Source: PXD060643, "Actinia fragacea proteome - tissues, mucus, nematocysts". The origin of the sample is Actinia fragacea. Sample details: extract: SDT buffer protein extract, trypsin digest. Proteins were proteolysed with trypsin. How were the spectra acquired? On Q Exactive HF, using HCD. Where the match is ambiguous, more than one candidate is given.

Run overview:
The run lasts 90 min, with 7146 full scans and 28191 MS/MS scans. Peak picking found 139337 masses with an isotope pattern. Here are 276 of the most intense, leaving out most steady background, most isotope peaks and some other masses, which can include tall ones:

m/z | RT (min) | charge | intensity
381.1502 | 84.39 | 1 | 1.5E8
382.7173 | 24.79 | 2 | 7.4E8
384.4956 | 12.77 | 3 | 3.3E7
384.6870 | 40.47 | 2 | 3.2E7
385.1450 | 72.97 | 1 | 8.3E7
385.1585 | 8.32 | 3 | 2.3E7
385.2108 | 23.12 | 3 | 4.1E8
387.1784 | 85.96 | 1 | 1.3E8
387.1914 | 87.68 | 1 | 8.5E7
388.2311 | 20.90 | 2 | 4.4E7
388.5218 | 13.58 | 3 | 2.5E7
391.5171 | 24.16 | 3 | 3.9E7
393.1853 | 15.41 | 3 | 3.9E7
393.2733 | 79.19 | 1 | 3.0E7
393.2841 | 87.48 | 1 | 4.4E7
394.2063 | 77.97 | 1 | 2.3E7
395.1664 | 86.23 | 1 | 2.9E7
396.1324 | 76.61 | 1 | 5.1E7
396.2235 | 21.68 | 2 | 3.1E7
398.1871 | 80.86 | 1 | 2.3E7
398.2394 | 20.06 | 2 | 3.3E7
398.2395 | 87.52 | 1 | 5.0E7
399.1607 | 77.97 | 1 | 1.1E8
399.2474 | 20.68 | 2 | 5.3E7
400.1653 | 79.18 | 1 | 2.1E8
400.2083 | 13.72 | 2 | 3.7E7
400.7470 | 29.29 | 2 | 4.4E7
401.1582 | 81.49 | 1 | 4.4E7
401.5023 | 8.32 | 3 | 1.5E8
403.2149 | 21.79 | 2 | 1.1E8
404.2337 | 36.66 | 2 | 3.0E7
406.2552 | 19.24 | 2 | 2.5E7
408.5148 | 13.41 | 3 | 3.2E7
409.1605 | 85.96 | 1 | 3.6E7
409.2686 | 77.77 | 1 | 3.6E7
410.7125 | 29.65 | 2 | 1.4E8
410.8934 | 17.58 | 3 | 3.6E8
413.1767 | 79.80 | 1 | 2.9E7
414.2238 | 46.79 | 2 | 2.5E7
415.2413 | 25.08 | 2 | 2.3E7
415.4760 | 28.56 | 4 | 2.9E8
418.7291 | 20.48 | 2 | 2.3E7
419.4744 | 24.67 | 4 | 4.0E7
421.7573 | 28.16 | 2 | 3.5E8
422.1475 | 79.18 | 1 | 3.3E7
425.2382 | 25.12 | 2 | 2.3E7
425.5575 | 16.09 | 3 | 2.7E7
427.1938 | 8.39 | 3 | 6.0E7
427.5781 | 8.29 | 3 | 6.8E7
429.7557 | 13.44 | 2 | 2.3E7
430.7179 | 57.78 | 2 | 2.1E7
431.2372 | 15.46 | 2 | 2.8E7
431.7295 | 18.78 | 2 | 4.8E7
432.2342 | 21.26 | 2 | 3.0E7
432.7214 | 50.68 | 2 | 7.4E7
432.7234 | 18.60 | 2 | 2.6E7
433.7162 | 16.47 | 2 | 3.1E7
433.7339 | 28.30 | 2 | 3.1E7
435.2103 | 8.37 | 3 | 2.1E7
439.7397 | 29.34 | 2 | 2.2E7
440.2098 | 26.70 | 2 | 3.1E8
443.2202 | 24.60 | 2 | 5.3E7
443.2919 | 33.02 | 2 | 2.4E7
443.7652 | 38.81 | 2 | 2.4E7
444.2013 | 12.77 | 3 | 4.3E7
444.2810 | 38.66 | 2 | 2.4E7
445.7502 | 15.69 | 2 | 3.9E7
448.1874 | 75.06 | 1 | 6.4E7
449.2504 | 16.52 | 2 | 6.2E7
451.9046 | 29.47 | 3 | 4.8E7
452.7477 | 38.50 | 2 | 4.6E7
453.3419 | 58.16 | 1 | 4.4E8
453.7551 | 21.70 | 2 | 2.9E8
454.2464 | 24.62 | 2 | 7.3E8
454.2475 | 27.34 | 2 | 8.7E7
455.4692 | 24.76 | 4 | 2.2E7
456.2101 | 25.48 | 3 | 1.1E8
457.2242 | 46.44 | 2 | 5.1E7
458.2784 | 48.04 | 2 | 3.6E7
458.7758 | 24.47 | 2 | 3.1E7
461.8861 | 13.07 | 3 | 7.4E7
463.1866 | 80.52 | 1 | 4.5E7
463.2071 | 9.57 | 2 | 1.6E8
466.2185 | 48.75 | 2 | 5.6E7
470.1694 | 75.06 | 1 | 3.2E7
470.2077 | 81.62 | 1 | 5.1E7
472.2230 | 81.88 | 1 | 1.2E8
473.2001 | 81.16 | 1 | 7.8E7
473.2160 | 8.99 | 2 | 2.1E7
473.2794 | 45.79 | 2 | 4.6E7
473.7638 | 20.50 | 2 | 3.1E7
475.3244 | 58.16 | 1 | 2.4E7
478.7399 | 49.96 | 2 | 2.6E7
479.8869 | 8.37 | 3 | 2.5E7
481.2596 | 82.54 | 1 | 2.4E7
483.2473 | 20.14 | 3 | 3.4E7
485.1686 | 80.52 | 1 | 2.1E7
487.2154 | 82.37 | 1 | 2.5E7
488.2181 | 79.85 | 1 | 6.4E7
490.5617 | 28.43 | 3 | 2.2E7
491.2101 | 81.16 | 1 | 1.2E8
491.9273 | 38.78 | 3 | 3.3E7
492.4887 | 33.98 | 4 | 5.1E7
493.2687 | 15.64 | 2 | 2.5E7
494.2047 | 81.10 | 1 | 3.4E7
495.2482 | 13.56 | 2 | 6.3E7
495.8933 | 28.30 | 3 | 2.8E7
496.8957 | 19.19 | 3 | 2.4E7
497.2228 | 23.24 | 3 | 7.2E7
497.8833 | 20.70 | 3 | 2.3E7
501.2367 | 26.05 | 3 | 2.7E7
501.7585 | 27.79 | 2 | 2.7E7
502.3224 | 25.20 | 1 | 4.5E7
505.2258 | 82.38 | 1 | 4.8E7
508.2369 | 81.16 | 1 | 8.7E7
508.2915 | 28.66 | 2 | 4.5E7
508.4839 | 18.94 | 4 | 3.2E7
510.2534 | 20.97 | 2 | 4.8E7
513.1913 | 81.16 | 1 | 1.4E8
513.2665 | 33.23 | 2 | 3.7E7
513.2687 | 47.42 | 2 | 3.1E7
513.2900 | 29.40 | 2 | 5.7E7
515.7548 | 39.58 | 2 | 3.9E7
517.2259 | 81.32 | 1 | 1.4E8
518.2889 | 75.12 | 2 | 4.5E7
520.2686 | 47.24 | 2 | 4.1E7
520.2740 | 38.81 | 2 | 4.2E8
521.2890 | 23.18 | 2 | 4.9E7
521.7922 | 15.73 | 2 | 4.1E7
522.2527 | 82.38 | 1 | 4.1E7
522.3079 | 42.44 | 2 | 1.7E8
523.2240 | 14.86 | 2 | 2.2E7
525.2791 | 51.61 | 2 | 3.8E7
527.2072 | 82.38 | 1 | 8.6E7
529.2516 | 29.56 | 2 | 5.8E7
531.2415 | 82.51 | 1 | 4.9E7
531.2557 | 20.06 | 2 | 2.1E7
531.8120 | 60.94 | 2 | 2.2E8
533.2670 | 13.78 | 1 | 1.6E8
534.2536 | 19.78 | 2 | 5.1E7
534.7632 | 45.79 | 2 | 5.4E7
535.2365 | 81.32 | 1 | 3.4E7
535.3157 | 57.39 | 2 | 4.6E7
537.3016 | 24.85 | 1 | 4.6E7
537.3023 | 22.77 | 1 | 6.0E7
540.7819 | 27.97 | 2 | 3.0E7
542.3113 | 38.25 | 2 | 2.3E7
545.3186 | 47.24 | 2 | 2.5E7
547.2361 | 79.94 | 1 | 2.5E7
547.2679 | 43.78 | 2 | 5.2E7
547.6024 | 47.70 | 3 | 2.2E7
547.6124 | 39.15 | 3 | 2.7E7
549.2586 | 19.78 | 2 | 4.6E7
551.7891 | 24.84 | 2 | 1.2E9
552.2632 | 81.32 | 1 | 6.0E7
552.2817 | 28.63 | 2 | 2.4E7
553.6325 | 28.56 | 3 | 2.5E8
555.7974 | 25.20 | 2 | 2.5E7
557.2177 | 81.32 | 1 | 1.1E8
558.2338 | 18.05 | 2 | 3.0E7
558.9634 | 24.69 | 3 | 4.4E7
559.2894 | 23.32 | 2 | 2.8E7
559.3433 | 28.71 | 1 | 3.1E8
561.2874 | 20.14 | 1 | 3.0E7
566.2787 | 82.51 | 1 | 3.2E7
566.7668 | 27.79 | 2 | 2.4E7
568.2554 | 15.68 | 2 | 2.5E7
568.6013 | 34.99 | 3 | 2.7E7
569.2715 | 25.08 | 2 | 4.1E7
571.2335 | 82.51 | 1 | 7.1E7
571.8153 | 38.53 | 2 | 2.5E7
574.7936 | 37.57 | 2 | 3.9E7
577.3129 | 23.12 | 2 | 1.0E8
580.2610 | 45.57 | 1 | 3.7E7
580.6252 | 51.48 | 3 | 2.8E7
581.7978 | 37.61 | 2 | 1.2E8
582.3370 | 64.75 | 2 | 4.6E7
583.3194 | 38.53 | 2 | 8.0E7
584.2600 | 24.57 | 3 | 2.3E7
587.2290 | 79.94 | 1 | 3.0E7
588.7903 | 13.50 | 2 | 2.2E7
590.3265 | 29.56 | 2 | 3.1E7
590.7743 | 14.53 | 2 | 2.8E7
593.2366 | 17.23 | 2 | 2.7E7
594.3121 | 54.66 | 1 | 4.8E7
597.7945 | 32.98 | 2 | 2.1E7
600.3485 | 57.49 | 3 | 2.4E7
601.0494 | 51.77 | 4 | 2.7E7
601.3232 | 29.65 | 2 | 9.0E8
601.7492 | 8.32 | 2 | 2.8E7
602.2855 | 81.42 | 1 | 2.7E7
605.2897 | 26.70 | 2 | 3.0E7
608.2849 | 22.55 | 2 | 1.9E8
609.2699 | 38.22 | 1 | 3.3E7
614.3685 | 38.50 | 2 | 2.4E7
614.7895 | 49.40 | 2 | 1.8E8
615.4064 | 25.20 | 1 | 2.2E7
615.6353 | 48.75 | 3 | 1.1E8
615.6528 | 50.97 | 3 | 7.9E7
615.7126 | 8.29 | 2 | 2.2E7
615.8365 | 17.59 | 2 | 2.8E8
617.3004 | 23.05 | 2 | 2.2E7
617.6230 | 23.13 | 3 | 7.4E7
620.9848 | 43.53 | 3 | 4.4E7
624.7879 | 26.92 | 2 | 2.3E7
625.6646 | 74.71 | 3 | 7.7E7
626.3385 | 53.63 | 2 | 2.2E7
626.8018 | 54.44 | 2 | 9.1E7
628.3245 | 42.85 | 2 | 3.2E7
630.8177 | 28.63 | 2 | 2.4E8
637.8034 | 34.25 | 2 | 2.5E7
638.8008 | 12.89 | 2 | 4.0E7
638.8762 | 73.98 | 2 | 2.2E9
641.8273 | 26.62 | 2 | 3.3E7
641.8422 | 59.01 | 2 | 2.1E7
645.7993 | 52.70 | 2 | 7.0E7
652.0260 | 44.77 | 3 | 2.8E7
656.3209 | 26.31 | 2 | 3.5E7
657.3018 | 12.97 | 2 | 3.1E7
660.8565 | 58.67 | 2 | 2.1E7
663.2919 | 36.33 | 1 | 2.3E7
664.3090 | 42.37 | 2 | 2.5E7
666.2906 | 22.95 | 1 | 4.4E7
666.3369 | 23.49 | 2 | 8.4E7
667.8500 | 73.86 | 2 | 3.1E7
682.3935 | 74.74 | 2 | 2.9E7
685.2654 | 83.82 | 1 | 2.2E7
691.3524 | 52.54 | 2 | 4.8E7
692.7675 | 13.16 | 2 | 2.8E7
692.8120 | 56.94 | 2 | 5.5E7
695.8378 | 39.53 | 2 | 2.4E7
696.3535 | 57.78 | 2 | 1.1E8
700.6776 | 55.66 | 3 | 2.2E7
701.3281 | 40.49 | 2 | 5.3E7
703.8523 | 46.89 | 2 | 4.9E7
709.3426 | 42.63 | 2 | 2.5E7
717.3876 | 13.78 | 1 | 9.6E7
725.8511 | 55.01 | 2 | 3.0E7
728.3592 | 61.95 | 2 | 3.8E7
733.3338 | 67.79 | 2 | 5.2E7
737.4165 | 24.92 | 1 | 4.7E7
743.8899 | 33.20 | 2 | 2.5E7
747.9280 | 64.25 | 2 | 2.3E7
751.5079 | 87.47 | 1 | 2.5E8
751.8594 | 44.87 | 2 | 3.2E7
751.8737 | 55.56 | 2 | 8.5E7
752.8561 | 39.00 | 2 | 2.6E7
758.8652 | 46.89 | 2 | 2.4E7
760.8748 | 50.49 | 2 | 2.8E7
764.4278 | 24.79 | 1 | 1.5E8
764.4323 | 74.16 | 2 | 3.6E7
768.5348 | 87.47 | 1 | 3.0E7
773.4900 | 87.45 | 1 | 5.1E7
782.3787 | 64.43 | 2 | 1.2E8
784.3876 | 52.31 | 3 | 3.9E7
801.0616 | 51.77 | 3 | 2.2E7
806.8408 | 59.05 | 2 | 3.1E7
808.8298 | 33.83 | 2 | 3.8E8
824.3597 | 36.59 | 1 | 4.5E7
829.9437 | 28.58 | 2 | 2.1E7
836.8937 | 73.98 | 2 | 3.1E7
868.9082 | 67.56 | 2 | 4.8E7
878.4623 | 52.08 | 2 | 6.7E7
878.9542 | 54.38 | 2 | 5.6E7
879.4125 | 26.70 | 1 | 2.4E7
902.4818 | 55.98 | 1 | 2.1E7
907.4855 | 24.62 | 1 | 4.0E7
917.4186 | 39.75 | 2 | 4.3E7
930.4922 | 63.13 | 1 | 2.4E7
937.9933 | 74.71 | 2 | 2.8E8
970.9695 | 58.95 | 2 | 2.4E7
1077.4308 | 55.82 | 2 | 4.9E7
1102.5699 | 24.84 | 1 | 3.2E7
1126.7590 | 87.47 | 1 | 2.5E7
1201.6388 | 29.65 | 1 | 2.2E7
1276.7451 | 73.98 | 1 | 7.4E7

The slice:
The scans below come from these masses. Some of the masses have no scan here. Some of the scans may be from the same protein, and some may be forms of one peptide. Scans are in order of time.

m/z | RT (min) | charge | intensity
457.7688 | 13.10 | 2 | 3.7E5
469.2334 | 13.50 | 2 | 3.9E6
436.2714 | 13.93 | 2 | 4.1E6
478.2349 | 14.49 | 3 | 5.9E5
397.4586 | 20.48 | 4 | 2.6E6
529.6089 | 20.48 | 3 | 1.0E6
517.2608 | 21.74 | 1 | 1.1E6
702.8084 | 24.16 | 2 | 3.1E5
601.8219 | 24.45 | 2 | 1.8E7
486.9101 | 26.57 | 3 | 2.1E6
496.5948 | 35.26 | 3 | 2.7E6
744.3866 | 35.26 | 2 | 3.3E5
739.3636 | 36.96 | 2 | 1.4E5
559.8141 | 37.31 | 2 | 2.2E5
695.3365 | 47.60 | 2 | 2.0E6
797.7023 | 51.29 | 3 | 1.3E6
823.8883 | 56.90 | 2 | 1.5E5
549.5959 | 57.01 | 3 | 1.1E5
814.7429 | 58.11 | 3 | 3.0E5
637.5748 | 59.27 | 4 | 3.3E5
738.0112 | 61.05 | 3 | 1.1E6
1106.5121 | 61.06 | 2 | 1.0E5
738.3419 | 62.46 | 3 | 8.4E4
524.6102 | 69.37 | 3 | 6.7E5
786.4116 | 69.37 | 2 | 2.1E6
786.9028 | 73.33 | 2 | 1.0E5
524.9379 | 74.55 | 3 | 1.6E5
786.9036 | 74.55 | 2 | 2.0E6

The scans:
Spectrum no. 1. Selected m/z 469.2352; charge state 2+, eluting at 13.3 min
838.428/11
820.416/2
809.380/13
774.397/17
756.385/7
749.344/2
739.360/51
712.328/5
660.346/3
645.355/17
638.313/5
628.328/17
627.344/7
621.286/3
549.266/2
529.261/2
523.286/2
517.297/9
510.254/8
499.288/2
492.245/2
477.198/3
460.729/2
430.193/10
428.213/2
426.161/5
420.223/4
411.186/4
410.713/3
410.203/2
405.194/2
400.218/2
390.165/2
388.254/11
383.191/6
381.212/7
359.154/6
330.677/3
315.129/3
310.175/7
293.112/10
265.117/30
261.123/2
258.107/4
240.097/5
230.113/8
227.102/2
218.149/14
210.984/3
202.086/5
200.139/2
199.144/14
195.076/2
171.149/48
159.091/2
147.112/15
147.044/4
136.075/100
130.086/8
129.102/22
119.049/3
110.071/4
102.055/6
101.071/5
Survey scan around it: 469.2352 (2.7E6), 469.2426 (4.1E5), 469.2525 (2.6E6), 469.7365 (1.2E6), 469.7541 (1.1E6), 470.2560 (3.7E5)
Peptide matches:
- YEQEGIAK (confidence 99%)
Matched peaks: 136.075 (imm Y); 265.117 (a2); 129.102 (y1-H2O); 628.328 (y6-NH3); 774.397 (y7); 645.355 (y6); 147.112 (y1); 218.149 (y2); 388.254 (y4); 293.112 (b2); 517.297 (y5); 130.086 (y1-NH3); 230.113 (int(EQ-CO)); 756.385 (y7-H2O); 627.344 (y6-H2O); 102.055 (imm E); 101.071 (imm Q); 240.097 (int(EQ-H2O)); 258.107 (int(EQ)); 315.129 (int(QEG)); 499.288 (y5-H2O); 428.213 (int(QEGI)); 200.139 (y2-H2O)

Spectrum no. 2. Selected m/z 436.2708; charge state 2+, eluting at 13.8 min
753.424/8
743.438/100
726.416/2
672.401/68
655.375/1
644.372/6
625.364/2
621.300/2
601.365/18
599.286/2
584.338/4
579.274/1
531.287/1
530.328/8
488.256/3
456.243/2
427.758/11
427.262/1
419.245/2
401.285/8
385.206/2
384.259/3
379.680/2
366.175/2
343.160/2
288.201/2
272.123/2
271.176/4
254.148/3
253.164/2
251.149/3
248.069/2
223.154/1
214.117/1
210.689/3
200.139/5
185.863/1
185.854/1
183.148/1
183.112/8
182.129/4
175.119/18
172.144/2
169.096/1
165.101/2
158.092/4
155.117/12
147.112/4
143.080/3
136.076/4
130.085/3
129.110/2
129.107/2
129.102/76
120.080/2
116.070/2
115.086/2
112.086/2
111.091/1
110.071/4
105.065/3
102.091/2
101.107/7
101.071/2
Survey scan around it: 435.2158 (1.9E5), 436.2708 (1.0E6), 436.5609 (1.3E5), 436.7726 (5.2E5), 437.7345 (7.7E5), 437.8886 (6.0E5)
Peptide matches:
- KAAAELLR (confidence 99%)
Matched peaks: 743.438 (y7); 672.401 (y6); 175.119 (y1); 601.365 (y5); 427.758 (p-NH3++); 183.112 (b2-NH3); 530.328 (y4); 401.285 (y3); 101.107 (a1); 200.139 (b2); 182.129 (b2-H2O); 271.176 (b3); 584.338 (b6); 158.092 (y1-NH3); 143.080 (int(AA)); 254.148 (b3-NH3); 384.259 (y3-NH3); 343.160 (int(AAAE)); 385.206 (int(AAEL)); 272.123 (int(AAE)); 115.086 (int(AA-CO)); 288.201 (y2); 253.164 (b3-H2O); 112.086 (imm R-NH3); 726.416 (y7-NH3); 172.144 (a2); 655.375 (y6-NH3); 214.117 (int(AAA)); 427.262 (p-H2O++)

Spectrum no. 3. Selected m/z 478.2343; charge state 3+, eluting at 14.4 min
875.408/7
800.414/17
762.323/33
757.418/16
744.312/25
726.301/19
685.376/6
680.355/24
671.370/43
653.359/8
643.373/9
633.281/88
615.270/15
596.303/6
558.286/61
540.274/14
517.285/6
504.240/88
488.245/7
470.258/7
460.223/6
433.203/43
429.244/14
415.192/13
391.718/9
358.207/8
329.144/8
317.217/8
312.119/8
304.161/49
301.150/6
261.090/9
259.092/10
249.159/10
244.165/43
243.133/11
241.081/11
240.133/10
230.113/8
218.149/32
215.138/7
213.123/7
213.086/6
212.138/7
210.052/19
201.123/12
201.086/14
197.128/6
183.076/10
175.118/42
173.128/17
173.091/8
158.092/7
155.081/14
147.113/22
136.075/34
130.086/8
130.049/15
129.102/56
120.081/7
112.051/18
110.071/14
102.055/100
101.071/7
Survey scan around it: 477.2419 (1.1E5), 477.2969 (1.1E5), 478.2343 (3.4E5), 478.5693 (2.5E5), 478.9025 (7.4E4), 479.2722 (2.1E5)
Peptide matches:
- K(me)SQAELEEAEER (confidence 35%)
- KSQAE(me)LEEAEER (confidence 5%)
- other (confidence 60%)
These differ only in where the modification sits.
Matched peaks (top candidate): 102.055 (imm E); 504.240 (y4); 633.281 (y5); 558.286 (b5); 304.161 (y2); 671.370 (b6); 433.203 (y3); 175.118 (y1); 762.323 (y6); 744.312 (y6-H2O); 800.414 (b7); 615.270 (y5-H2O); 201.086 (int(AE)); 429.244 (b4); 540.274 (b5-H2O); 415.192 (y3-H2O); 241.081 (int(EE-H2O)); 243.133 (int(EL)); 183.076 (int(AE-H2O)); 259.092 (int(EE)); 643.373 (a6); 173.091 (int(AE-CO)); 329.144 (int(QAE)); 358.207 (b3); 653.359 (b6-H2O); 212.138 (b2-H2O); 875.408 (y7); 215.138 (int(EL-CO)); 101.071 (imm Q); 213.123 (b2-NH3); 158.092 (y1-NH3)

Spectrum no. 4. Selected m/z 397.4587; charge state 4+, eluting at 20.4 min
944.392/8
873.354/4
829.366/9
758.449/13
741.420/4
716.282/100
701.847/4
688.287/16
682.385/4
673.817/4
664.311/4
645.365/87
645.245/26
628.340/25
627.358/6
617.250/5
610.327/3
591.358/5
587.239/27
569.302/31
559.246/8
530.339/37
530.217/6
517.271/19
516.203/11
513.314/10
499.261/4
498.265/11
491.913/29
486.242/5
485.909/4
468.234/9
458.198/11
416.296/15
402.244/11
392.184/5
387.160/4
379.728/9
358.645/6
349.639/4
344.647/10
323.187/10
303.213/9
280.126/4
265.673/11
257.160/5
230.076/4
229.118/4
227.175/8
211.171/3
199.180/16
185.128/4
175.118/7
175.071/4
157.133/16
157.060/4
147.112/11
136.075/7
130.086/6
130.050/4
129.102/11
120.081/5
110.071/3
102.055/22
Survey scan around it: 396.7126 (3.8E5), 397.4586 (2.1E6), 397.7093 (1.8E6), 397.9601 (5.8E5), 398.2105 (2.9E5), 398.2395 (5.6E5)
Peptide matches:
- LADRDEEIDNLRK (confidence 99%)
Matched peaks: 645.365 (y5); 530.339 (y4); 491.913 (y12+++); 628.340 (y5-NH3); 102.055 (imm E); 157.133 (a2); 416.296 (y3); 758.449 (y6); 458.198 (int(ADRD)); 129.102 (y1-H2O); 265.673 (y4++); 147.112 (y1); 516.203 (int(DRDE)); 513.314 (y4-NH3); 323.187 (y5++); 468.234 (y11+++); 379.728 (y6++); 829.366 (b7); 303.213 (y2); 130.086 (y1-NH3); 627.358 (y5-H2O); 530.217 (int(RDEE)); 257.160 (y4-NH3++); 741.420 (y6-NH3); 499.261 (int(DNLR)); 387.160 (int(DRD)); 185.128 (b2); 701.847 (y11++); 229.118 (int(ID)); 230.076 (int(DN))

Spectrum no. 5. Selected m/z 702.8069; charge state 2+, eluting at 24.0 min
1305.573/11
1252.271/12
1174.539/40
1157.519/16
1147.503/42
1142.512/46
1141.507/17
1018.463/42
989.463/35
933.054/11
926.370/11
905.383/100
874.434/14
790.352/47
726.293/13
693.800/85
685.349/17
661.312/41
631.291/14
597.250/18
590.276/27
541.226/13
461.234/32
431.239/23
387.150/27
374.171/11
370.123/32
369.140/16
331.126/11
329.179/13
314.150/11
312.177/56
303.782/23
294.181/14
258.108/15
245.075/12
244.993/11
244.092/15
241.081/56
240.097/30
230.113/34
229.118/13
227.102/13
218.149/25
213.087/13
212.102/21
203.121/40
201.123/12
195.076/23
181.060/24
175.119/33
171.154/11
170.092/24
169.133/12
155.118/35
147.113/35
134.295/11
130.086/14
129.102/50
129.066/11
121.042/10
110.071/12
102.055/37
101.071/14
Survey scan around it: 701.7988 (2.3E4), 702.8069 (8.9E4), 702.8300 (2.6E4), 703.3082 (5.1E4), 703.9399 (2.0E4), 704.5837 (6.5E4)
Peptide matches:
- QEELDEAENEAK (confidence 99%)
Matched peaks: 905.383 (y8); 693.800 (p-H2O++); 241.081 (b2-NH3); 129.102 (y1-H2O); 790.352 (y7); 1018.463 (y9); 1147.503 (y10); 661.312 (y6); 102.055 (imm E); 147.113 (y1); 230.113 (a2); 461.234 (y4); 370.123 (b3-NH3); 240.097 (b2-H2O); 387.150 (b3); 590.276 (y5); 218.149 (y2); 597.250 (b5-H2O); 369.140 (b3-H2O); 258.108 (b2); 244.092 (int(EN)); 101.071 (a1); 130.086 (y1-NH3); 329.179 (y3-H2O); 229.118 (int(LD)); 726.293 (b6-H2O); 245.075 (int(DE)); 201.123 (y2-NH3); 926.370 (b8-H2O)

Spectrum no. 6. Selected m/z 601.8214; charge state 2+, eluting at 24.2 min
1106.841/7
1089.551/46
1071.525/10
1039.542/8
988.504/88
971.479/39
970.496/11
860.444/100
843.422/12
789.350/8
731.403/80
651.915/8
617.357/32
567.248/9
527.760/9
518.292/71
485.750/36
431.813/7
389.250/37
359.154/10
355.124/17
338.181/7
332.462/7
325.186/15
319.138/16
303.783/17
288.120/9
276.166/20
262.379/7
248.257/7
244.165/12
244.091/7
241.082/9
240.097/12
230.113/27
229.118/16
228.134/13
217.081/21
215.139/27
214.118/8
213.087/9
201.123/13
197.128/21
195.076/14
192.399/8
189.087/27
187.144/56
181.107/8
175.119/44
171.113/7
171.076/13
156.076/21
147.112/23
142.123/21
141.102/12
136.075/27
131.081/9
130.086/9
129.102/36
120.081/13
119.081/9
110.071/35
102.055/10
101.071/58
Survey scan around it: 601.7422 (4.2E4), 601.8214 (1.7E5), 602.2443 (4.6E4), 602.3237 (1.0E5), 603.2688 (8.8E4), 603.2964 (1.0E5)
Peptide matches:
- ITQENVE(me)VTR (confidence 65%)
- other (confidence 35%)
Matched peaks: 860.444 (y7); 988.504 (y8); 731.403 (y6); 518.292 (y4); 101.071 (imm Q); 187.144 (a2); 1089.551 (y9); 175.119 (y1); 971.479 (y8-NH3); 485.750 (y8-H2O++); 617.357 (y5); 215.139 (b2); 230.113 (int(TQ)); 197.128 (b2-H2O); 276.166 (y2); 325.186 (b3-H2O); 201.123 (int(VT)); 843.422 (y7-NH3); 970.496 (y8-H2O); 359.154 (int(TQE)); 102.055 (imm E); 214.118 (int(NV)); 244.091 (int(EN))

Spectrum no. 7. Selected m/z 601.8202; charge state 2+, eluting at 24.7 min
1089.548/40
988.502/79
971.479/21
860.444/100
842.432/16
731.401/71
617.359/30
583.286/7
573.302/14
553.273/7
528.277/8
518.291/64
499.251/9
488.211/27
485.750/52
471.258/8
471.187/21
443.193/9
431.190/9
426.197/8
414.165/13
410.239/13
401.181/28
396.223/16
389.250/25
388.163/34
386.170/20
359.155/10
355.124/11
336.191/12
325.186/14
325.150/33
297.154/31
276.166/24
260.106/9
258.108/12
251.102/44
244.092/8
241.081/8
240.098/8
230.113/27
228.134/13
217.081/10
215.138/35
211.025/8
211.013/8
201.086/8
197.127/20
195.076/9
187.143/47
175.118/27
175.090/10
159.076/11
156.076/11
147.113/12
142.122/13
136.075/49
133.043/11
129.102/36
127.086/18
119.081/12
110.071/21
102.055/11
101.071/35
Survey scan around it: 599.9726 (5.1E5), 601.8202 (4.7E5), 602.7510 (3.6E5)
Peptide matches:
- ITQENVE(me)VTR (confidence 55%)
- other (confidence 45%)
Matched peaks: 860.444 (y7); 988.502 (y8); 731.401 (y6); 518.291 (y4); 485.750 (y8-H2O++); 187.143 (a2); 1089.548 (y9); 101.071 (imm Q); 215.138 (b2); 617.359 (y5); 230.113 (int(TQ)); 175.118 (y1); 276.166 (y2); 971.479 (y8-NH3); 197.127 (b2-H2O); 842.432 (y7-H2O); 325.186 (b3-H2O); 258.108 (int(QE)); 102.055 (imm E); 359.155 (int(TQE)); 244.092 (int(EN)); 240.098 (int(QE-H2O))

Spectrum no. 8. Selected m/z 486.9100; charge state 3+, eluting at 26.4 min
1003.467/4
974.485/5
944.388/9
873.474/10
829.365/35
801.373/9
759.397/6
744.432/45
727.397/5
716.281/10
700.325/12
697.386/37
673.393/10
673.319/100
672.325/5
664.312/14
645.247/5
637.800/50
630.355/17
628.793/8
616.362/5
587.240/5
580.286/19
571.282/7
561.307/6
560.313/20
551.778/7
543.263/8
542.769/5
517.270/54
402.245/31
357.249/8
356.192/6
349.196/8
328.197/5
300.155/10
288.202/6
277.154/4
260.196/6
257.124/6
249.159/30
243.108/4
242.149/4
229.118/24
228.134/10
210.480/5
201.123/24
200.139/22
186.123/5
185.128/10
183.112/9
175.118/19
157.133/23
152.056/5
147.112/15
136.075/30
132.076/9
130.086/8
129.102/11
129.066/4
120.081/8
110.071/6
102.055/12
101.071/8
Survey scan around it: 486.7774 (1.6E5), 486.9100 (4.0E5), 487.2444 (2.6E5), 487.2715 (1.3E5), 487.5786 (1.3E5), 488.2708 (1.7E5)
Against scan 4, the neutral mass is about 128.10 Da lighter. Shared peaks include scan 4's b2 and b7. Shifted by that mass: scan 4's y2 to 175.118 (y1 here), y3 to 288.202 (y2 here), y4 to 402.245 (y3 here), y5 to 517.270 (y4 here), y6 to 630.355 (y5 here).
Peptide matches:
- LADRDEEIDNLR (confidence 99%)
Matched peaks: 673.319 (y11++); 517.270 (y4); 637.800 (y10++); 829.365 (b7); 402.245 (y3); 229.118 (int(ID)); 201.123 (int(ID-CO)); 157.133 (a2); 200.139 (int(NL-CO)); 175.118 (y1); 580.286 (y9++); 630.355 (y5); 664.312 (y11-H2O++); 700.325 (b6); 102.055 (imm E); 300.155 (b3); 228.134 (int(NL)); 185.128 (b2); 801.373 (a7); 628.793 (y10-H2O++); 571.282 (b5); 759.397 (y6); 288.202 (y2); 672.325 (a6); 1003.467 (y8)

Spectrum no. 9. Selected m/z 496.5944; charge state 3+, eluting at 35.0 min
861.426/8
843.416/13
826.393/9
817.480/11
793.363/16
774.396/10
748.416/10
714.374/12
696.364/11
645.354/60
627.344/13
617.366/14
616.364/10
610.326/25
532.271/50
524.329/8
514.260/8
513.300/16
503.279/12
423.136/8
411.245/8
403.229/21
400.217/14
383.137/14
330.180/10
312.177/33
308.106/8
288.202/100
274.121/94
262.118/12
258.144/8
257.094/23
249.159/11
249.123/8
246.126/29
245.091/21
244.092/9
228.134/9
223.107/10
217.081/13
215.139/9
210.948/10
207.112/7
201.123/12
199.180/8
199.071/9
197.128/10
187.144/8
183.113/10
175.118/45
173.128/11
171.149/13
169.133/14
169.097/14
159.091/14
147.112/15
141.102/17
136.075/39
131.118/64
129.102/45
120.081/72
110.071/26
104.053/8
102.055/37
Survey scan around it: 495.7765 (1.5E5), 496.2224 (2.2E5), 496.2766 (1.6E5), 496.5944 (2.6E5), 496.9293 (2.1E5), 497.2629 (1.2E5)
Peptide matches:
- KAAELNSELEDLR (confidence 99%)
Matched peaks: 288.202 (y2); 645.354 (y5); 532.271 (y4); 175.118 (y1); 102.055 (imm E); 403.229 (y3); 513.300 (b5); 400.217 (b4); 627.344 (b6); 843.416 (b8); 714.374 (b7); 696.364 (b7-H2O); 774.396 (y6); 183.113 (b2-NH3); 826.393 (b8-NH3); 861.426 (y7); 514.260 (y4-H2O)

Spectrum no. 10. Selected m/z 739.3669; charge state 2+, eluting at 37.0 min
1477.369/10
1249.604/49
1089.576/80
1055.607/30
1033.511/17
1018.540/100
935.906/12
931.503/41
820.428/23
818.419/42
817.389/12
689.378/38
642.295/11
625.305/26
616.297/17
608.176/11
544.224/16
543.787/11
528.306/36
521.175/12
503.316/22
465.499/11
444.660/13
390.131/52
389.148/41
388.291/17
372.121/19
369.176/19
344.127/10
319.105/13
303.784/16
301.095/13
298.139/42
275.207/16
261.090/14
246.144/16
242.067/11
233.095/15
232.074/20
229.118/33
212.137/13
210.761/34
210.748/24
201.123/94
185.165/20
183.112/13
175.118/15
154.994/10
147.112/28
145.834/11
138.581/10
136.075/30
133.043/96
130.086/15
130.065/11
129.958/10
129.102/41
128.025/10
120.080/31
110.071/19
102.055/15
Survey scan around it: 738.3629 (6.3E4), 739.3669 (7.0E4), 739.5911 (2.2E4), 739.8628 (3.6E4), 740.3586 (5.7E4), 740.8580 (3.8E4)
Peptide matches: not identified

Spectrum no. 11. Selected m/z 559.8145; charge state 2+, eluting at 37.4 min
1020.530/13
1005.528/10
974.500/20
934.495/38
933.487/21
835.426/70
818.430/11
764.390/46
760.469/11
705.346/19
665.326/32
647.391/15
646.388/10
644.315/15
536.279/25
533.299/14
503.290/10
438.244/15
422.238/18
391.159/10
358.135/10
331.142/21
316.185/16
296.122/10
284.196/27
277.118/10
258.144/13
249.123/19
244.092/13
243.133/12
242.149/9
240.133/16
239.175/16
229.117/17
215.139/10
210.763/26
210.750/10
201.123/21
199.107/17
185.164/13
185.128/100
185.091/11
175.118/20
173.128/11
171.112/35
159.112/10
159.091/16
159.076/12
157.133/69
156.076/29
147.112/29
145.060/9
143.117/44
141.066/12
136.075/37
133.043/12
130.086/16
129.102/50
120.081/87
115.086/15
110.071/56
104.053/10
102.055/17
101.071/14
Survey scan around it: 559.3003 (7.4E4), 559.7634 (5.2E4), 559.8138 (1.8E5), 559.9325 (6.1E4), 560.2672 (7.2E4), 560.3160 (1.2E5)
Peptide matches:
- LAVAVENFQK (confidence 99%)
Matched peaks: 185.128 (b2); 120.081 (imm F); 835.426 (y7); 157.133 (a2); 129.102 (y1-H2O); 764.390 (y6); 934.495 (y8); 665.326 (y5); 147.112 (y1); 284.196 (b3); 536.279 (y4); 422.238 (y3); 102.055 (imm E); 130.086 (y1-NH3); 101.071 (imm Q); 258.144 (y2-NH3); 1005.528 (y9); 391.159 (int(ENF)); 242.149 (int(AVA))

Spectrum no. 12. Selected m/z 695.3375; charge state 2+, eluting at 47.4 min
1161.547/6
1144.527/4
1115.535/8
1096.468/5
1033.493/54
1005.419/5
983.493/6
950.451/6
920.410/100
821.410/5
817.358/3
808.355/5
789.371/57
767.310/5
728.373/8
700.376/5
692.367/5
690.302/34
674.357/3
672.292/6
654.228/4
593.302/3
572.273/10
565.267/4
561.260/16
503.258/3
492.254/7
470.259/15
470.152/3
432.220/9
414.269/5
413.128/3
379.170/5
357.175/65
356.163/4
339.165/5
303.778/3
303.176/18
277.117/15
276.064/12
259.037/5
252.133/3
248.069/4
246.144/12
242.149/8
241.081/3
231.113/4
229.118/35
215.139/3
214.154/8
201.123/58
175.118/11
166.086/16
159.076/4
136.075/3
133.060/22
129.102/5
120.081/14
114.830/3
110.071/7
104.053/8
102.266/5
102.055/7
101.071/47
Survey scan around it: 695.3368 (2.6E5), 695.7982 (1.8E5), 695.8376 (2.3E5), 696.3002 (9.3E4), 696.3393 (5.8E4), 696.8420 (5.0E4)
Peptide matches: no confident match

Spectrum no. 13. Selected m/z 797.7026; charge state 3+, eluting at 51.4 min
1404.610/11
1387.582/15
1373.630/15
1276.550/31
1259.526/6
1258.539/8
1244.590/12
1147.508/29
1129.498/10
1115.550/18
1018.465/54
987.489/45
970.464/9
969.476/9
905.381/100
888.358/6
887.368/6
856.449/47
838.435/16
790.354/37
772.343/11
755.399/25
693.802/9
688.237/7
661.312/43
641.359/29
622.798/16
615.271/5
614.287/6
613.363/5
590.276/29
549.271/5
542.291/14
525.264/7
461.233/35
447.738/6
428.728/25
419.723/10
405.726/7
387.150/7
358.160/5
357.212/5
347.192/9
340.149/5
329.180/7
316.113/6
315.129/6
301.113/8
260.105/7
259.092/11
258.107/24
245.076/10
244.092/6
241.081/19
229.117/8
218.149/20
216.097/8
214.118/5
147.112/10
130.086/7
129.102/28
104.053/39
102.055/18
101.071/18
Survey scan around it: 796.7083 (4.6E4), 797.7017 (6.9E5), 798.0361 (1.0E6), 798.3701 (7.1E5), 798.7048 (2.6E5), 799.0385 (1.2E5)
Relative to scan 5, the neutral mass is about 986.49 Da heavier. Recurring here: that scan's y2, y4, y5, y6, y7, y8, y9 and y10. Moved by the same mass: that scan's b2 to 1244.590 (b11 here), b3 to 1373.630 (b12 here).
Peptide matches:
- KLDGQVNTMQEELDEAENEAK (confidence 99%)
Matched peaks: 905.381 (y8); 1018.465 (y9); 856.449 (b8); 987.489 (b9); 661.312 (y6); 104.053 (imm M); 790.354 (y7); 461.233 (y4); 1276.550 (y11); 641.359 (b6); 590.276 (y5); 1147.508 (y10); 129.102 (y1-H2O); 428.728 (b8++); 755.399 (b7); 258.107 (int(QE)); 218.149 (y2); 241.081 (int(EE-H2O)); 101.071 (imm Q); 102.055 (imm E); 1115.550 (b10); 622.798 (b11++); 838.435 (b8-H2O); 1373.630 (b12); 1387.582 (y12-NH3); 542.291 (b5); 1244.590 (b11); 259.092 (int(EE)); 772.343 (y7-H2O); 1404.610 (y12); 419.723 (b8-H2O++); 1129.498 (y10-H2O); 245.076 (int(DE)); 147.112 (y1); 970.464 (b9-NH3); 347.192 (y3); 693.802 (y12-H2O++); 969.476 (b9-H2O); 229.117 (int(LD)); 1258.539 (y11-H2O); 301.113 (int(DGQ)); 216.097 (int(NT)); 329.180 (y3-H2O); 525.264 (b5-NH3); 387.150 (int(QEE)); 260.105 (int(MQ)); 130.086 (y1-NH3); 315.129 (int(AEN)); 887.368 (y8-H2O); 316.113 (int(DEA)); 888.358 (y8-NH3); 1259.526 (y11-NH3); 244.092 (int(EN)); 614.287 (b11-NH3++); 358.160 (int(ELD)); 613.363 (a6); 214.118 (int(VN)); 340.149 (int(ELD-H2O)); 549.271 (b10-H2O++); 357.212 (b3)

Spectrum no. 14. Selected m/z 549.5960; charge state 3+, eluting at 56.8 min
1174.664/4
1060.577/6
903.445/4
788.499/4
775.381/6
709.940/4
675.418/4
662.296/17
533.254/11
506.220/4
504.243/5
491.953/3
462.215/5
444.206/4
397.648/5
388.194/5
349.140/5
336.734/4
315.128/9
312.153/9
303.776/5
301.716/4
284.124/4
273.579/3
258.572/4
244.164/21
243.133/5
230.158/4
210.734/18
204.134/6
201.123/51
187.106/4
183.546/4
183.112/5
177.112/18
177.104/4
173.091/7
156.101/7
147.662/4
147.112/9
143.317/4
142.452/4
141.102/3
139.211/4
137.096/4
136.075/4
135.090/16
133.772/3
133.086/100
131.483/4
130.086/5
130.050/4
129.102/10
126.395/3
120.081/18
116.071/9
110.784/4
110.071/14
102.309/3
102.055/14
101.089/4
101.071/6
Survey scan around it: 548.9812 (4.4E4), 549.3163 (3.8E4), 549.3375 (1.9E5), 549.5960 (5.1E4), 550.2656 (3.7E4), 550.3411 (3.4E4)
Peptide matches:
- TALEEAEGALEAEEGK (confidence 99%)
Matched peaks: 662.296 (y6); 102.055 (imm E); 533.254 (y5); 129.102 (y1-H2O); 147.112 (y1); 173.091 (b2); 204.134 (y2); 775.381 (y7); 462.215 (y4); 130.086 (y1-NH3); 388.194 (y7++); 444.206 (y4-H2O); 903.445 (y9); 187.106 (y2-NH3)

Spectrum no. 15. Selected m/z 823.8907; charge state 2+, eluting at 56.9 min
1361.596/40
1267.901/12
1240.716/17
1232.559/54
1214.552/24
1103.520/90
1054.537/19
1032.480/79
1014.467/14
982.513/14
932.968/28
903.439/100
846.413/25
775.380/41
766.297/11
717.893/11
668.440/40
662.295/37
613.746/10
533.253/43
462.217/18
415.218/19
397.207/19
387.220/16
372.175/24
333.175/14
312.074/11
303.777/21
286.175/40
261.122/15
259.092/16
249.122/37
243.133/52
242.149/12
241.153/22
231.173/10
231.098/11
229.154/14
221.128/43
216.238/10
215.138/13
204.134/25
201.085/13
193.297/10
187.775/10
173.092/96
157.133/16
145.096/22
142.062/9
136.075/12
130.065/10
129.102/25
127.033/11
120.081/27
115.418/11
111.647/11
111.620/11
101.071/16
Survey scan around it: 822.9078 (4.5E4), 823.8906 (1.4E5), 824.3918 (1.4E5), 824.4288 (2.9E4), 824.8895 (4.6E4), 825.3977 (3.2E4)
The same neutral mass as scan 14, at another charge and at about the same time. Recurring here: that scan's b2, y2, y4, y5, y6, y7 and y9.
Peptide matches:
- TALEEAEGALEAEEGK (confidence 99%)
Matched peaks: 903.439 (y9); 173.092 (b2); 1103.520 (y11); 1032.480 (y10); 1232.559 (y12); 243.133 (int(LE)); 533.253 (y5); 775.380 (y7); 286.175 (b3); 1361.596 (y13); 662.295 (y6); 129.102 (y1-H2O); 846.413 (y8); 204.134 (y2); 372.175 (int(LEE)); 1214.552 (y12-H2O); 145.096 (a2); 415.218 (b4); 397.207 (b4-H2O); 462.217 (y4); 259.092 (int(EE)); 387.220 (a4); 333.175 (y3); 1014.467 (y10-H2O); 215.138 (int(LE-CO)); 201.085 (int(EA)); 242.149 (int(GAL)); 231.098 (int(EE-CO))

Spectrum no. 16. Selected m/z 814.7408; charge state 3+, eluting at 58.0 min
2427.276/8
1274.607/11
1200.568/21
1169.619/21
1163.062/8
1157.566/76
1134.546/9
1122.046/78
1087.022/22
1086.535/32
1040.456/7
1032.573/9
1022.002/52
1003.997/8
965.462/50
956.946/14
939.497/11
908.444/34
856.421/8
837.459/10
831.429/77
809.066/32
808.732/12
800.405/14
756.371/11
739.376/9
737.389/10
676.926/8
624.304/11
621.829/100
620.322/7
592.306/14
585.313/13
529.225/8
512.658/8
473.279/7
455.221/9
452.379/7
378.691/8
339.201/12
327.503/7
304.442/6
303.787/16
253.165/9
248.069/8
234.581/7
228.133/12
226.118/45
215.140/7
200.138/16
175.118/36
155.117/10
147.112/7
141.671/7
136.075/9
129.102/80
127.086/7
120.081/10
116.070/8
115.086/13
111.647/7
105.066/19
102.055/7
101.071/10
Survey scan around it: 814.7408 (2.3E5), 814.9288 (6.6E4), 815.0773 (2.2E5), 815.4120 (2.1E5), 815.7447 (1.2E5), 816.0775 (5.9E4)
Peptide matches:
- KAAELNSELEDLRNQLEQADR (confidence 99%)
Matched peaks: 621.829 (y10++); 1122.046 (y19++); 1157.566 (y20++); 1022.002 (y17++); 965.462 (y16++); 175.118 (y1); 908.444 (y15++); 809.066 (p-NH3+++); 1086.535 (y18++); 1200.568 (b11); 200.138 (b2); 800.405 (y13++); 956.946 (y16-NH3++); 228.133 (int(LN)); 808.732 (p-H2O+++); 101.071 (imm Q); 1134.546 (b20++); 253.165 (b3-H2O); 856.421 (b15++); 102.055 (imm E); 127.086 (b3-H2O++)

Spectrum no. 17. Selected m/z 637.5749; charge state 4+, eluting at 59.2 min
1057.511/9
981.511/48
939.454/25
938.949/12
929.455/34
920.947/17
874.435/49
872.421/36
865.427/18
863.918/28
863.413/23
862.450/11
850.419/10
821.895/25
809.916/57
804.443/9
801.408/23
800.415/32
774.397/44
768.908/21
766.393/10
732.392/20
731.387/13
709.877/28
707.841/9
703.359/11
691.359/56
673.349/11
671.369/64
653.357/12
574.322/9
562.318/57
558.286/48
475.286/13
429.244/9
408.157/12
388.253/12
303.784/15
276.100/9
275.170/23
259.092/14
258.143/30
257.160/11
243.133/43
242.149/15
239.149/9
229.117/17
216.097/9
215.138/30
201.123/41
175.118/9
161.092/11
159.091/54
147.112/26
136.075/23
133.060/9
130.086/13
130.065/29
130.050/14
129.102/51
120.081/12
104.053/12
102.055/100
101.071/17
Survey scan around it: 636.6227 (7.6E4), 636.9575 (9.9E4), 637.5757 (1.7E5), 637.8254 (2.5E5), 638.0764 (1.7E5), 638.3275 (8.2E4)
Peptide matches:
- KSQAE(me)LEEAEERVETLESSLQK (confidence 50%)
- K(me)SQAELEEAEERVETLESSLQK (confidence 20%)
- other (confidence 30%)
These differ only in where the modification sits.
Matched peaks (top candidate): 102.055 (imm E); 671.369 (b6); 562.318 (y5); 809.916 (y14++); 691.359 (y6); 129.102 (y1-H2O); 874.435 (y15++); 558.286 (b5); 774.397 (y13++); 243.133 (int(LE)); 201.123 (int(SL)); 872.421 (b15++); 929.455 (b8); 800.415 (b7); 258.143 (y2-NH3); 215.138 (int(TL)); 863.918 (b15-H2O++ M+1); 709.877 (y12++); 147.112 (y1); 939.454 (y16++ M+1); 821.895 (b14++); 863.413 (b15-H2O++); 801.408 (y14-NH3++); 275.170 (y2); 865.427 (y15-H2O++); 101.071 (imm Q); 229.117 (int(VE)); 242.149 (int(LQ)); 259.092 (int(EE)); 475.286 (y4); 130.086 (y1-NH3); 938.949 (y16++); 388.253 (y3); 653.357 (b6-H2O); 673.349 (y6-H2O); 257.160 (y2-H2O); 707.841 (b12++); 804.443 (y7); 216.097 (int(SQ))

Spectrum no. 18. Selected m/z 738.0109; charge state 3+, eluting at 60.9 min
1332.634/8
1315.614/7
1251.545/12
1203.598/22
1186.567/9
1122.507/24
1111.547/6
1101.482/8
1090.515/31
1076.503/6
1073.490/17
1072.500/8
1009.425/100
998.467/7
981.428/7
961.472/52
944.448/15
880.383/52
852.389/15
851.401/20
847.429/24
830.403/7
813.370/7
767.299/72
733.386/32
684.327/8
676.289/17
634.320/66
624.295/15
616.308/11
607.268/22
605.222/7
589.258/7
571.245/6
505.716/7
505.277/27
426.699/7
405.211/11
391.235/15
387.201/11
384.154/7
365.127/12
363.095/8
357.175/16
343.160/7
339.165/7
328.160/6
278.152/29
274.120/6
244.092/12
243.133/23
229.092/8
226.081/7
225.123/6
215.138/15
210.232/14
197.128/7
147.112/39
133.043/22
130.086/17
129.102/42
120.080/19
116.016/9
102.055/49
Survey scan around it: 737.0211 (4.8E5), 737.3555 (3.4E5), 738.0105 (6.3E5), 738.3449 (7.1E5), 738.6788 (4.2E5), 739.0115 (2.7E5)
Peptide matches:
- KFESDC(cam)IELENNVENLMK (confidence 99%)
Matched peaks: 1009.425 (b8); 767.299 (b6); 634.320 (y5); 880.383 (b7); 961.472 (y8); 102.055 (imm E); 129.102 (y1-H2O); 147.112 (y1); 733.386 (y6); 1090.515 (y9); 278.152 (y2); 505.277 (y4); 847.429 (y7); 1122.507 (b9); 243.133 (int(IE)); 133.043 (imm C(cam)); 607.268 (b5); 1203.598 (y10); 120.080 (imm F); 1073.490 (y9-NH3); 130.086 (y1-NH3); 357.175 (int(LEN)); 215.138 (int(IE-CO)); 852.389 (a7); 391.235 (y3); 944.448 (y8-NH3); 244.092 (int(EN)); 1251.545 (b10); 405.211 (b3); 616.308 (y5-H2O); 387.201 (b3-H2O); 1186.567 (y10-NH3); 1332.634 (y11); 229.092 (int(NN)); 363.095 (int(SDC(cam))); 1072.500 (y9-H2O); 981.428 (a8); 830.403 (y7-NH3); 226.081 (int(EN-H2O)); 339.165 (int(LEN-H2O)); 384.154 (b6++); 343.160 (int(NVE)); 1315.614 (y11-NH3); 589.258 (b5-H2O); 225.123 (int(IE-H2O)); 328.160 (int(NNV)); 274.120 (int(C(cam)I))

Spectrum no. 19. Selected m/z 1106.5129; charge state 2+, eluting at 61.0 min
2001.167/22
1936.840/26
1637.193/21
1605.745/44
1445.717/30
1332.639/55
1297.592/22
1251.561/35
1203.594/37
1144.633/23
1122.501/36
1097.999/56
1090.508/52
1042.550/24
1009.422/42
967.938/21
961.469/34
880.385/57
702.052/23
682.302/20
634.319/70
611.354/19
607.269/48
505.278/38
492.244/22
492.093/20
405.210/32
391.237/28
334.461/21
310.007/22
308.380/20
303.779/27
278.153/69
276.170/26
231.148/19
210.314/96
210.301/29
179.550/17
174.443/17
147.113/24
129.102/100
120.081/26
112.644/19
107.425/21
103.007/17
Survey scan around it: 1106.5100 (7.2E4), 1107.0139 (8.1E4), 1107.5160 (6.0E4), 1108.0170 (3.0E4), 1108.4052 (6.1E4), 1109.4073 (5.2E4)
Same neutral mass as scan 18, in a different charge state and at about the same time. Shared peaks include scan 18's y2, y3, y4, y5, y8, y9, y10 and y11.
Peptide matches:
- KFESDC(cam)IELENNVENLMK (confidence 99%)
Matched peaks: 129.102 (y1-H2O); 634.319 (y5); 278.153 (y2); 880.385 (b7); 1097.999 (p-NH3++); 1332.639 (y11); 1090.508 (y9); 607.269 (b5); 1605.745 (y13); 1009.422 (b8); 505.278 (y4); 1203.594 (y10); 1122.501 (b9); 1251.561 (b10); 961.469 (y8); 405.210 (b3); 1445.717 (y12); 391.237 (y3); 120.081 (imm F); 1936.840 (y16); 276.170 (b2); 147.113 (y1); 492.244 (b4); 967.938 (b16++)

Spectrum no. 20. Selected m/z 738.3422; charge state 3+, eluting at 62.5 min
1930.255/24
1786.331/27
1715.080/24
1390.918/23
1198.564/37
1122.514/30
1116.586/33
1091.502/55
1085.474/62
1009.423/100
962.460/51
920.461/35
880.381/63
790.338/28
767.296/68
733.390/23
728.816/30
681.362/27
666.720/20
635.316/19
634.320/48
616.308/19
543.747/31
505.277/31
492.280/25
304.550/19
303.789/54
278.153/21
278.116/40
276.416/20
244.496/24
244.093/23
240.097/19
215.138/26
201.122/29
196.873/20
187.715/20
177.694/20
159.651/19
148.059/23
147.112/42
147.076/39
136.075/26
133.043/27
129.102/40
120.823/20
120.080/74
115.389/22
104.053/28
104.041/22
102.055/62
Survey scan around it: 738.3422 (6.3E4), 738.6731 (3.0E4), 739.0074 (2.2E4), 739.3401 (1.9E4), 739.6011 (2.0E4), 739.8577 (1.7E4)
Relative to scan 19, the neutral mass is about 0.99 Da heavier. Recurring here: that scan's b7, b8, b9, y1, y2, y4 and y5. Moved by the same mass: that scan's y8 to 962.460, y9 to 1091.502.
Peptide matches:
- KFESDC(cam)IELENN(deam)VENLMK (confidence 50%)
- KFESDC(cam)IELEN(deam)NVENLMK (confidence 45%)
These differ only in where the modification sits.
Matched peaks (top candidate): 1009.423 (b8); 120.080 (imm F); 767.296 (b6); 880.381 (b7); 102.055 (imm E); 1091.502 (y9); 962.460 (y8); 634.320 (y5); 147.112 (y1); 129.102 (y1-H2O); 505.277 (y4); 1122.514 (b9); 104.053 (imm M); 790.338 (b13++); 133.043 (imm C(cam)); 733.390 (y6); 278.153 (y2); 616.308 (y5-H2O)

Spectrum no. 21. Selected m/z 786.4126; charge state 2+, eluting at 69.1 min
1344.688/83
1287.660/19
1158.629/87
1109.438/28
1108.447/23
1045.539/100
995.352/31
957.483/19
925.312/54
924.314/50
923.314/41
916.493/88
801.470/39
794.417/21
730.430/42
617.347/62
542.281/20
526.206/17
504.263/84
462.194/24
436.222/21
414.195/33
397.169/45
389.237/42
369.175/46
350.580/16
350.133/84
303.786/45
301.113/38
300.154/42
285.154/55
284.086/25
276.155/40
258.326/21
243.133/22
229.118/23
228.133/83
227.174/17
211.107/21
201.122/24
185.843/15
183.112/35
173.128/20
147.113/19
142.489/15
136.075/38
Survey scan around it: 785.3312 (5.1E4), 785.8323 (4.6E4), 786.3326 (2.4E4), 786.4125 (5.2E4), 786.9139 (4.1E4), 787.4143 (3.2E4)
Peptide matches:
- LNGELEDALIDLEK (confidence 99%)
Matched peaks: 1045.539 (y9); 916.493 (y8); 1158.629 (y10); 504.263 (y4); 228.133 (b2); 1344.688 (y12); 617.347 (y5); 285.154 (b3); 397.169 (b4-NH3); 389.237 (y3); 730.430 (y6); 300.154 (int(GEL)); 276.155 (y2); 801.470 (y7); 301.113 (int(NGE)); 414.195 (b4); 201.122 (int(ID-CO)); 229.118 (int(ID)); 243.133 (int(EL)); 211.107 (b2-NH3); 1287.660 (y11); 147.113 (y1); 227.174 (int(LI))

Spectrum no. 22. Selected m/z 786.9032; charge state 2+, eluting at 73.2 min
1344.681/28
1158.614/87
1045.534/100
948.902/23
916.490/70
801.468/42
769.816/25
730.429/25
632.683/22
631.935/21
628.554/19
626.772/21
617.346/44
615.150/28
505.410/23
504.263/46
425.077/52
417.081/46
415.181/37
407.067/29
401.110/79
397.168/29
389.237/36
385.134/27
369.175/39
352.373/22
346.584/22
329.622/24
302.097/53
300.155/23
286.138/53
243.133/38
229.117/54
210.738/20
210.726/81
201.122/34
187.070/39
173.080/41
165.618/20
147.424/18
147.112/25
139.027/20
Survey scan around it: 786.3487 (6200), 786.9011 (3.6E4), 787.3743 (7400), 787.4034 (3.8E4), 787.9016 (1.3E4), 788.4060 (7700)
Against scan 21, this peptide measures about 0.98 Da heavier. Recurring here: that scan's y4, y5, y6, y7, y8, y9, y10 and y12. Shifted by that mass: scan 21's b2 to 229.117, b3 to 286.138, b4 to 415.181.
Peptide matches:
- LN(deam)GELEDALIDLEK (confidence 95%)
Matched peaks: 1045.534 (y9); 1158.614 (y10); 916.490 (y8); 229.117 (b2); 286.138 (b3); 302.097 (int(N(deam)GE)); 504.263 (y4); 617.346 (y5); 801.468 (y7); 187.070 (int(GE)); 243.133 (int(EL)); 415.181 (b4); 389.237 (y3); 201.122 (a2); 397.168 (b4-H2O); 1344.681 (y12); 147.112 (y1); 730.429 (y6); 300.155 (int(GEL))

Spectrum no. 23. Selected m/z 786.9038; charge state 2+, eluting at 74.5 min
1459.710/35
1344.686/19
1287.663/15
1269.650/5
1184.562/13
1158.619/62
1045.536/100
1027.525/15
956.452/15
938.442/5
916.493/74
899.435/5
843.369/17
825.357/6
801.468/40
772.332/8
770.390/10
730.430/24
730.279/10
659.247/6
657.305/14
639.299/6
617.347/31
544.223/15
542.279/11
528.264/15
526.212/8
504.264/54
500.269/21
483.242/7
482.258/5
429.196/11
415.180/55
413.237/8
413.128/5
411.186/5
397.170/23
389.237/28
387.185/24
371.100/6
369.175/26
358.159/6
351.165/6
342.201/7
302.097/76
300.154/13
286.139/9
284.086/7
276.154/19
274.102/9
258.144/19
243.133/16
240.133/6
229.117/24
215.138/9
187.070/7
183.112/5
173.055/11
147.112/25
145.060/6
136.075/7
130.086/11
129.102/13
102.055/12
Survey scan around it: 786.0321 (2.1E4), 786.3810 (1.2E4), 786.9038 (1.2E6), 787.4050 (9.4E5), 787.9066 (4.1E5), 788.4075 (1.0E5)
The same precursor as scan 22. Shared peaks include that scan's y4, y5, y6, y7, y8, y9, y10 and y12.
Peptide matches:
- LN(deam)GELEDALIDLEK (confidence 99%)
Matched peaks: 1045.536 (y9); 302.097 (int(N(deam)GE)); 916.493 (y8); 1158.619 (y10); 415.180 (b4); 504.264 (y4); 801.468 (y7); 1459.710 (y13); 617.347 (y5); 389.237 (y3); 147.112 (y1); 387.185 (a4); 229.117 (b2); 730.430 (y6); 397.170 (b4-H2O); 500.269 (a5); 258.144 (a3); 276.154 (y2); 1344.686 (y12); 843.369 (b8); 243.133 (int(EL)); 956.452 (b9); 1027.525 (y9-H2O); 1287.663 (y11); 528.264 (b5); 657.305 (b6); 129.102 (y1-H2O); 300.154 (int(GEL)); 1184.562 (b11); 102.055 (imm E); 130.086 (y1-NH3); 173.055 (int(N(deam)G)); 429.196 (int(GELE)); 215.138 (int(EL-CO)); 286.139 (b3); 413.237 (int(DALI)); 772.332 (b7); 187.070 (int(GE)); 342.201 (int(LID)); 284.086 (int(N(deam)GE-H2O)); 825.357 (b8-H2O); 358.159 (int(LED)); 145.060 (int(N(deam)G-CO)); 639.299 (b6-H2O); 938.442 (b9-H2O); 1269.650 (y11-H2O)

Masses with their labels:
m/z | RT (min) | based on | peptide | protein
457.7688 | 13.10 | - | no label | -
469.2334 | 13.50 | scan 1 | YEQEGIAK | Myosin heavy chain, striated muscle-like isoform X1 (A0A6P8IE54)
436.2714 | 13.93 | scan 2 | KAAAELLR | Myosin heavy chain, striated muscle-like isoform X1 (A0A6P8IE54)
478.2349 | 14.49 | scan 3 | K(me)SQAELEEAEER (only a guess) | Myosin heavy chain, striated muscle-like isoform X1 (A0A6P8IE54), if the peptide is right
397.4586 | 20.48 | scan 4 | LADRDEEIDNLRK | Myosin heavy chain, striated muscle-like isoform X1 (A0A6P8IE54)
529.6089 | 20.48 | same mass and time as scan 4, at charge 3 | LADRDEEIDNLRK | Myosin heavy chain, striated muscle-like isoform X1 (A0A6P8IE54)
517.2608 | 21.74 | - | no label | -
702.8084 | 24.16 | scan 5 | QEELDEAENEAK | Myosin heavy chain, striated muscle-like isoform X1 (A0A6P8IE54)
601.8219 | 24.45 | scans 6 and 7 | ITQENVE(me)VTR (uncertain) | Myosin heavy chain, striated muscle-like isoform X1 (A0A6P8IE54), if the peptide is right
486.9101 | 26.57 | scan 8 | LADRDEEIDNLR | Myosin heavy chain, striated muscle-like isoform X1 (A0A6P8IE54)
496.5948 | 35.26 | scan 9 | KAAELNSELEDLR | Myosin heavy chain, striated muscle-like isoform X1 (A0A6P8IE54)
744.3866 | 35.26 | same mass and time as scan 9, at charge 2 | KAAELNSELEDLR | Myosin heavy chain, striated muscle-like isoform X1 (A0A6P8IE54)
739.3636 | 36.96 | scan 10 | no label | -
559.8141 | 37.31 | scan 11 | LAVAVENFQK | Myosin heavy chain, striated muscle-like isoform X1 (A0A6P8IE54)
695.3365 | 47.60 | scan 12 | no label | -
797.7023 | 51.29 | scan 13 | KLDGQVNTMQEELDEAENEAK | Myosin heavy chain, striated muscle-like isoform X1 (A0A6P8IE54)
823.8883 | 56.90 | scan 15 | TALEEAEGALEAEEGK | Myosin heavy chain, striated muscle-like isoform X1 (A0A6P8IE54)
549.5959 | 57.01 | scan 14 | TALEEAEGALEAEEGK | Myosin heavy chain, striated muscle-like isoform X1 (A0A6P8IE54)
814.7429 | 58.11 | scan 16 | KAAELNSELEDLRNQLEQADR | Myosin heavy chain, striated muscle-like isoform X1 (A0A6P8IE54)
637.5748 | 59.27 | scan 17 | KSQAE(me)LEEAEERVETLESSLQK (uncertain) | Myosin heavy chain, striated muscle-like isoform X1 (A0A6P8IE54), if the peptide is right
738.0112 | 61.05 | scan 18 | KFESDC(cam)IELENNVENLMK | Myosin heavy chain, striated muscle-like isoform X1 (A0A6P8IE54)
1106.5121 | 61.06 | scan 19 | KFESDC(cam)IELENNVENLMK | Myosin heavy chain, striated muscle-like isoform X1 (A0A6P8IE54)
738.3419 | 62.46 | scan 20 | KFESDC(cam)IELENN(deam)VENLMK (site uncertain) | Myosin heavy chain, striated muscle-like isoform X1 (A0A6P8IE54)
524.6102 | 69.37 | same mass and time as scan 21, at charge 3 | LNGELEDALIDLEK | Myosin heavy chain, striated muscle-like isoform X1 (A0A6P8IE54)
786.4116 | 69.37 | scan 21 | LNGELEDALIDLEK | Myosin heavy chain, striated muscle-like isoform X1 (A0A6P8IE54)
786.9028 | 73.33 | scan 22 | LN(deam)GELEDALIDLEK | Myosin heavy chain, striated muscle-like isoform X1 (A0A6P8IE54)
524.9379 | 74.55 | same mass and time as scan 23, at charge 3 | LN(deam)GELEDALIDLEK | Myosin heavy chain, striated muscle-like isoform X1 (A0A6P8IE54)
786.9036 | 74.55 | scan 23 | LN(deam)GELEDALIDLEK | Myosin heavy chain, striated muscle-like isoform X1 (A0A6P8IE54)

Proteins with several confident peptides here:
- Scans 1, 2, 4, 5, 8, 9, 11, 13, 14, 15, 16, 18, 19, 20, 21, 22 and 23: 12 peptides of Myosin heavy chain, striated muscle-like isoform X1 (LOC116299520, A0A6P8IE54, Actinia tenebrosa). These scans cover residues 1221-1230, 1365-1372, 1411-1424, 1532-1547, 1566-1578, 1607-1624, 1667-1687, 1719-1739 and 1747-1754 of its 1948 residues. Scans 3, 6, 7 and 17 may belong here too.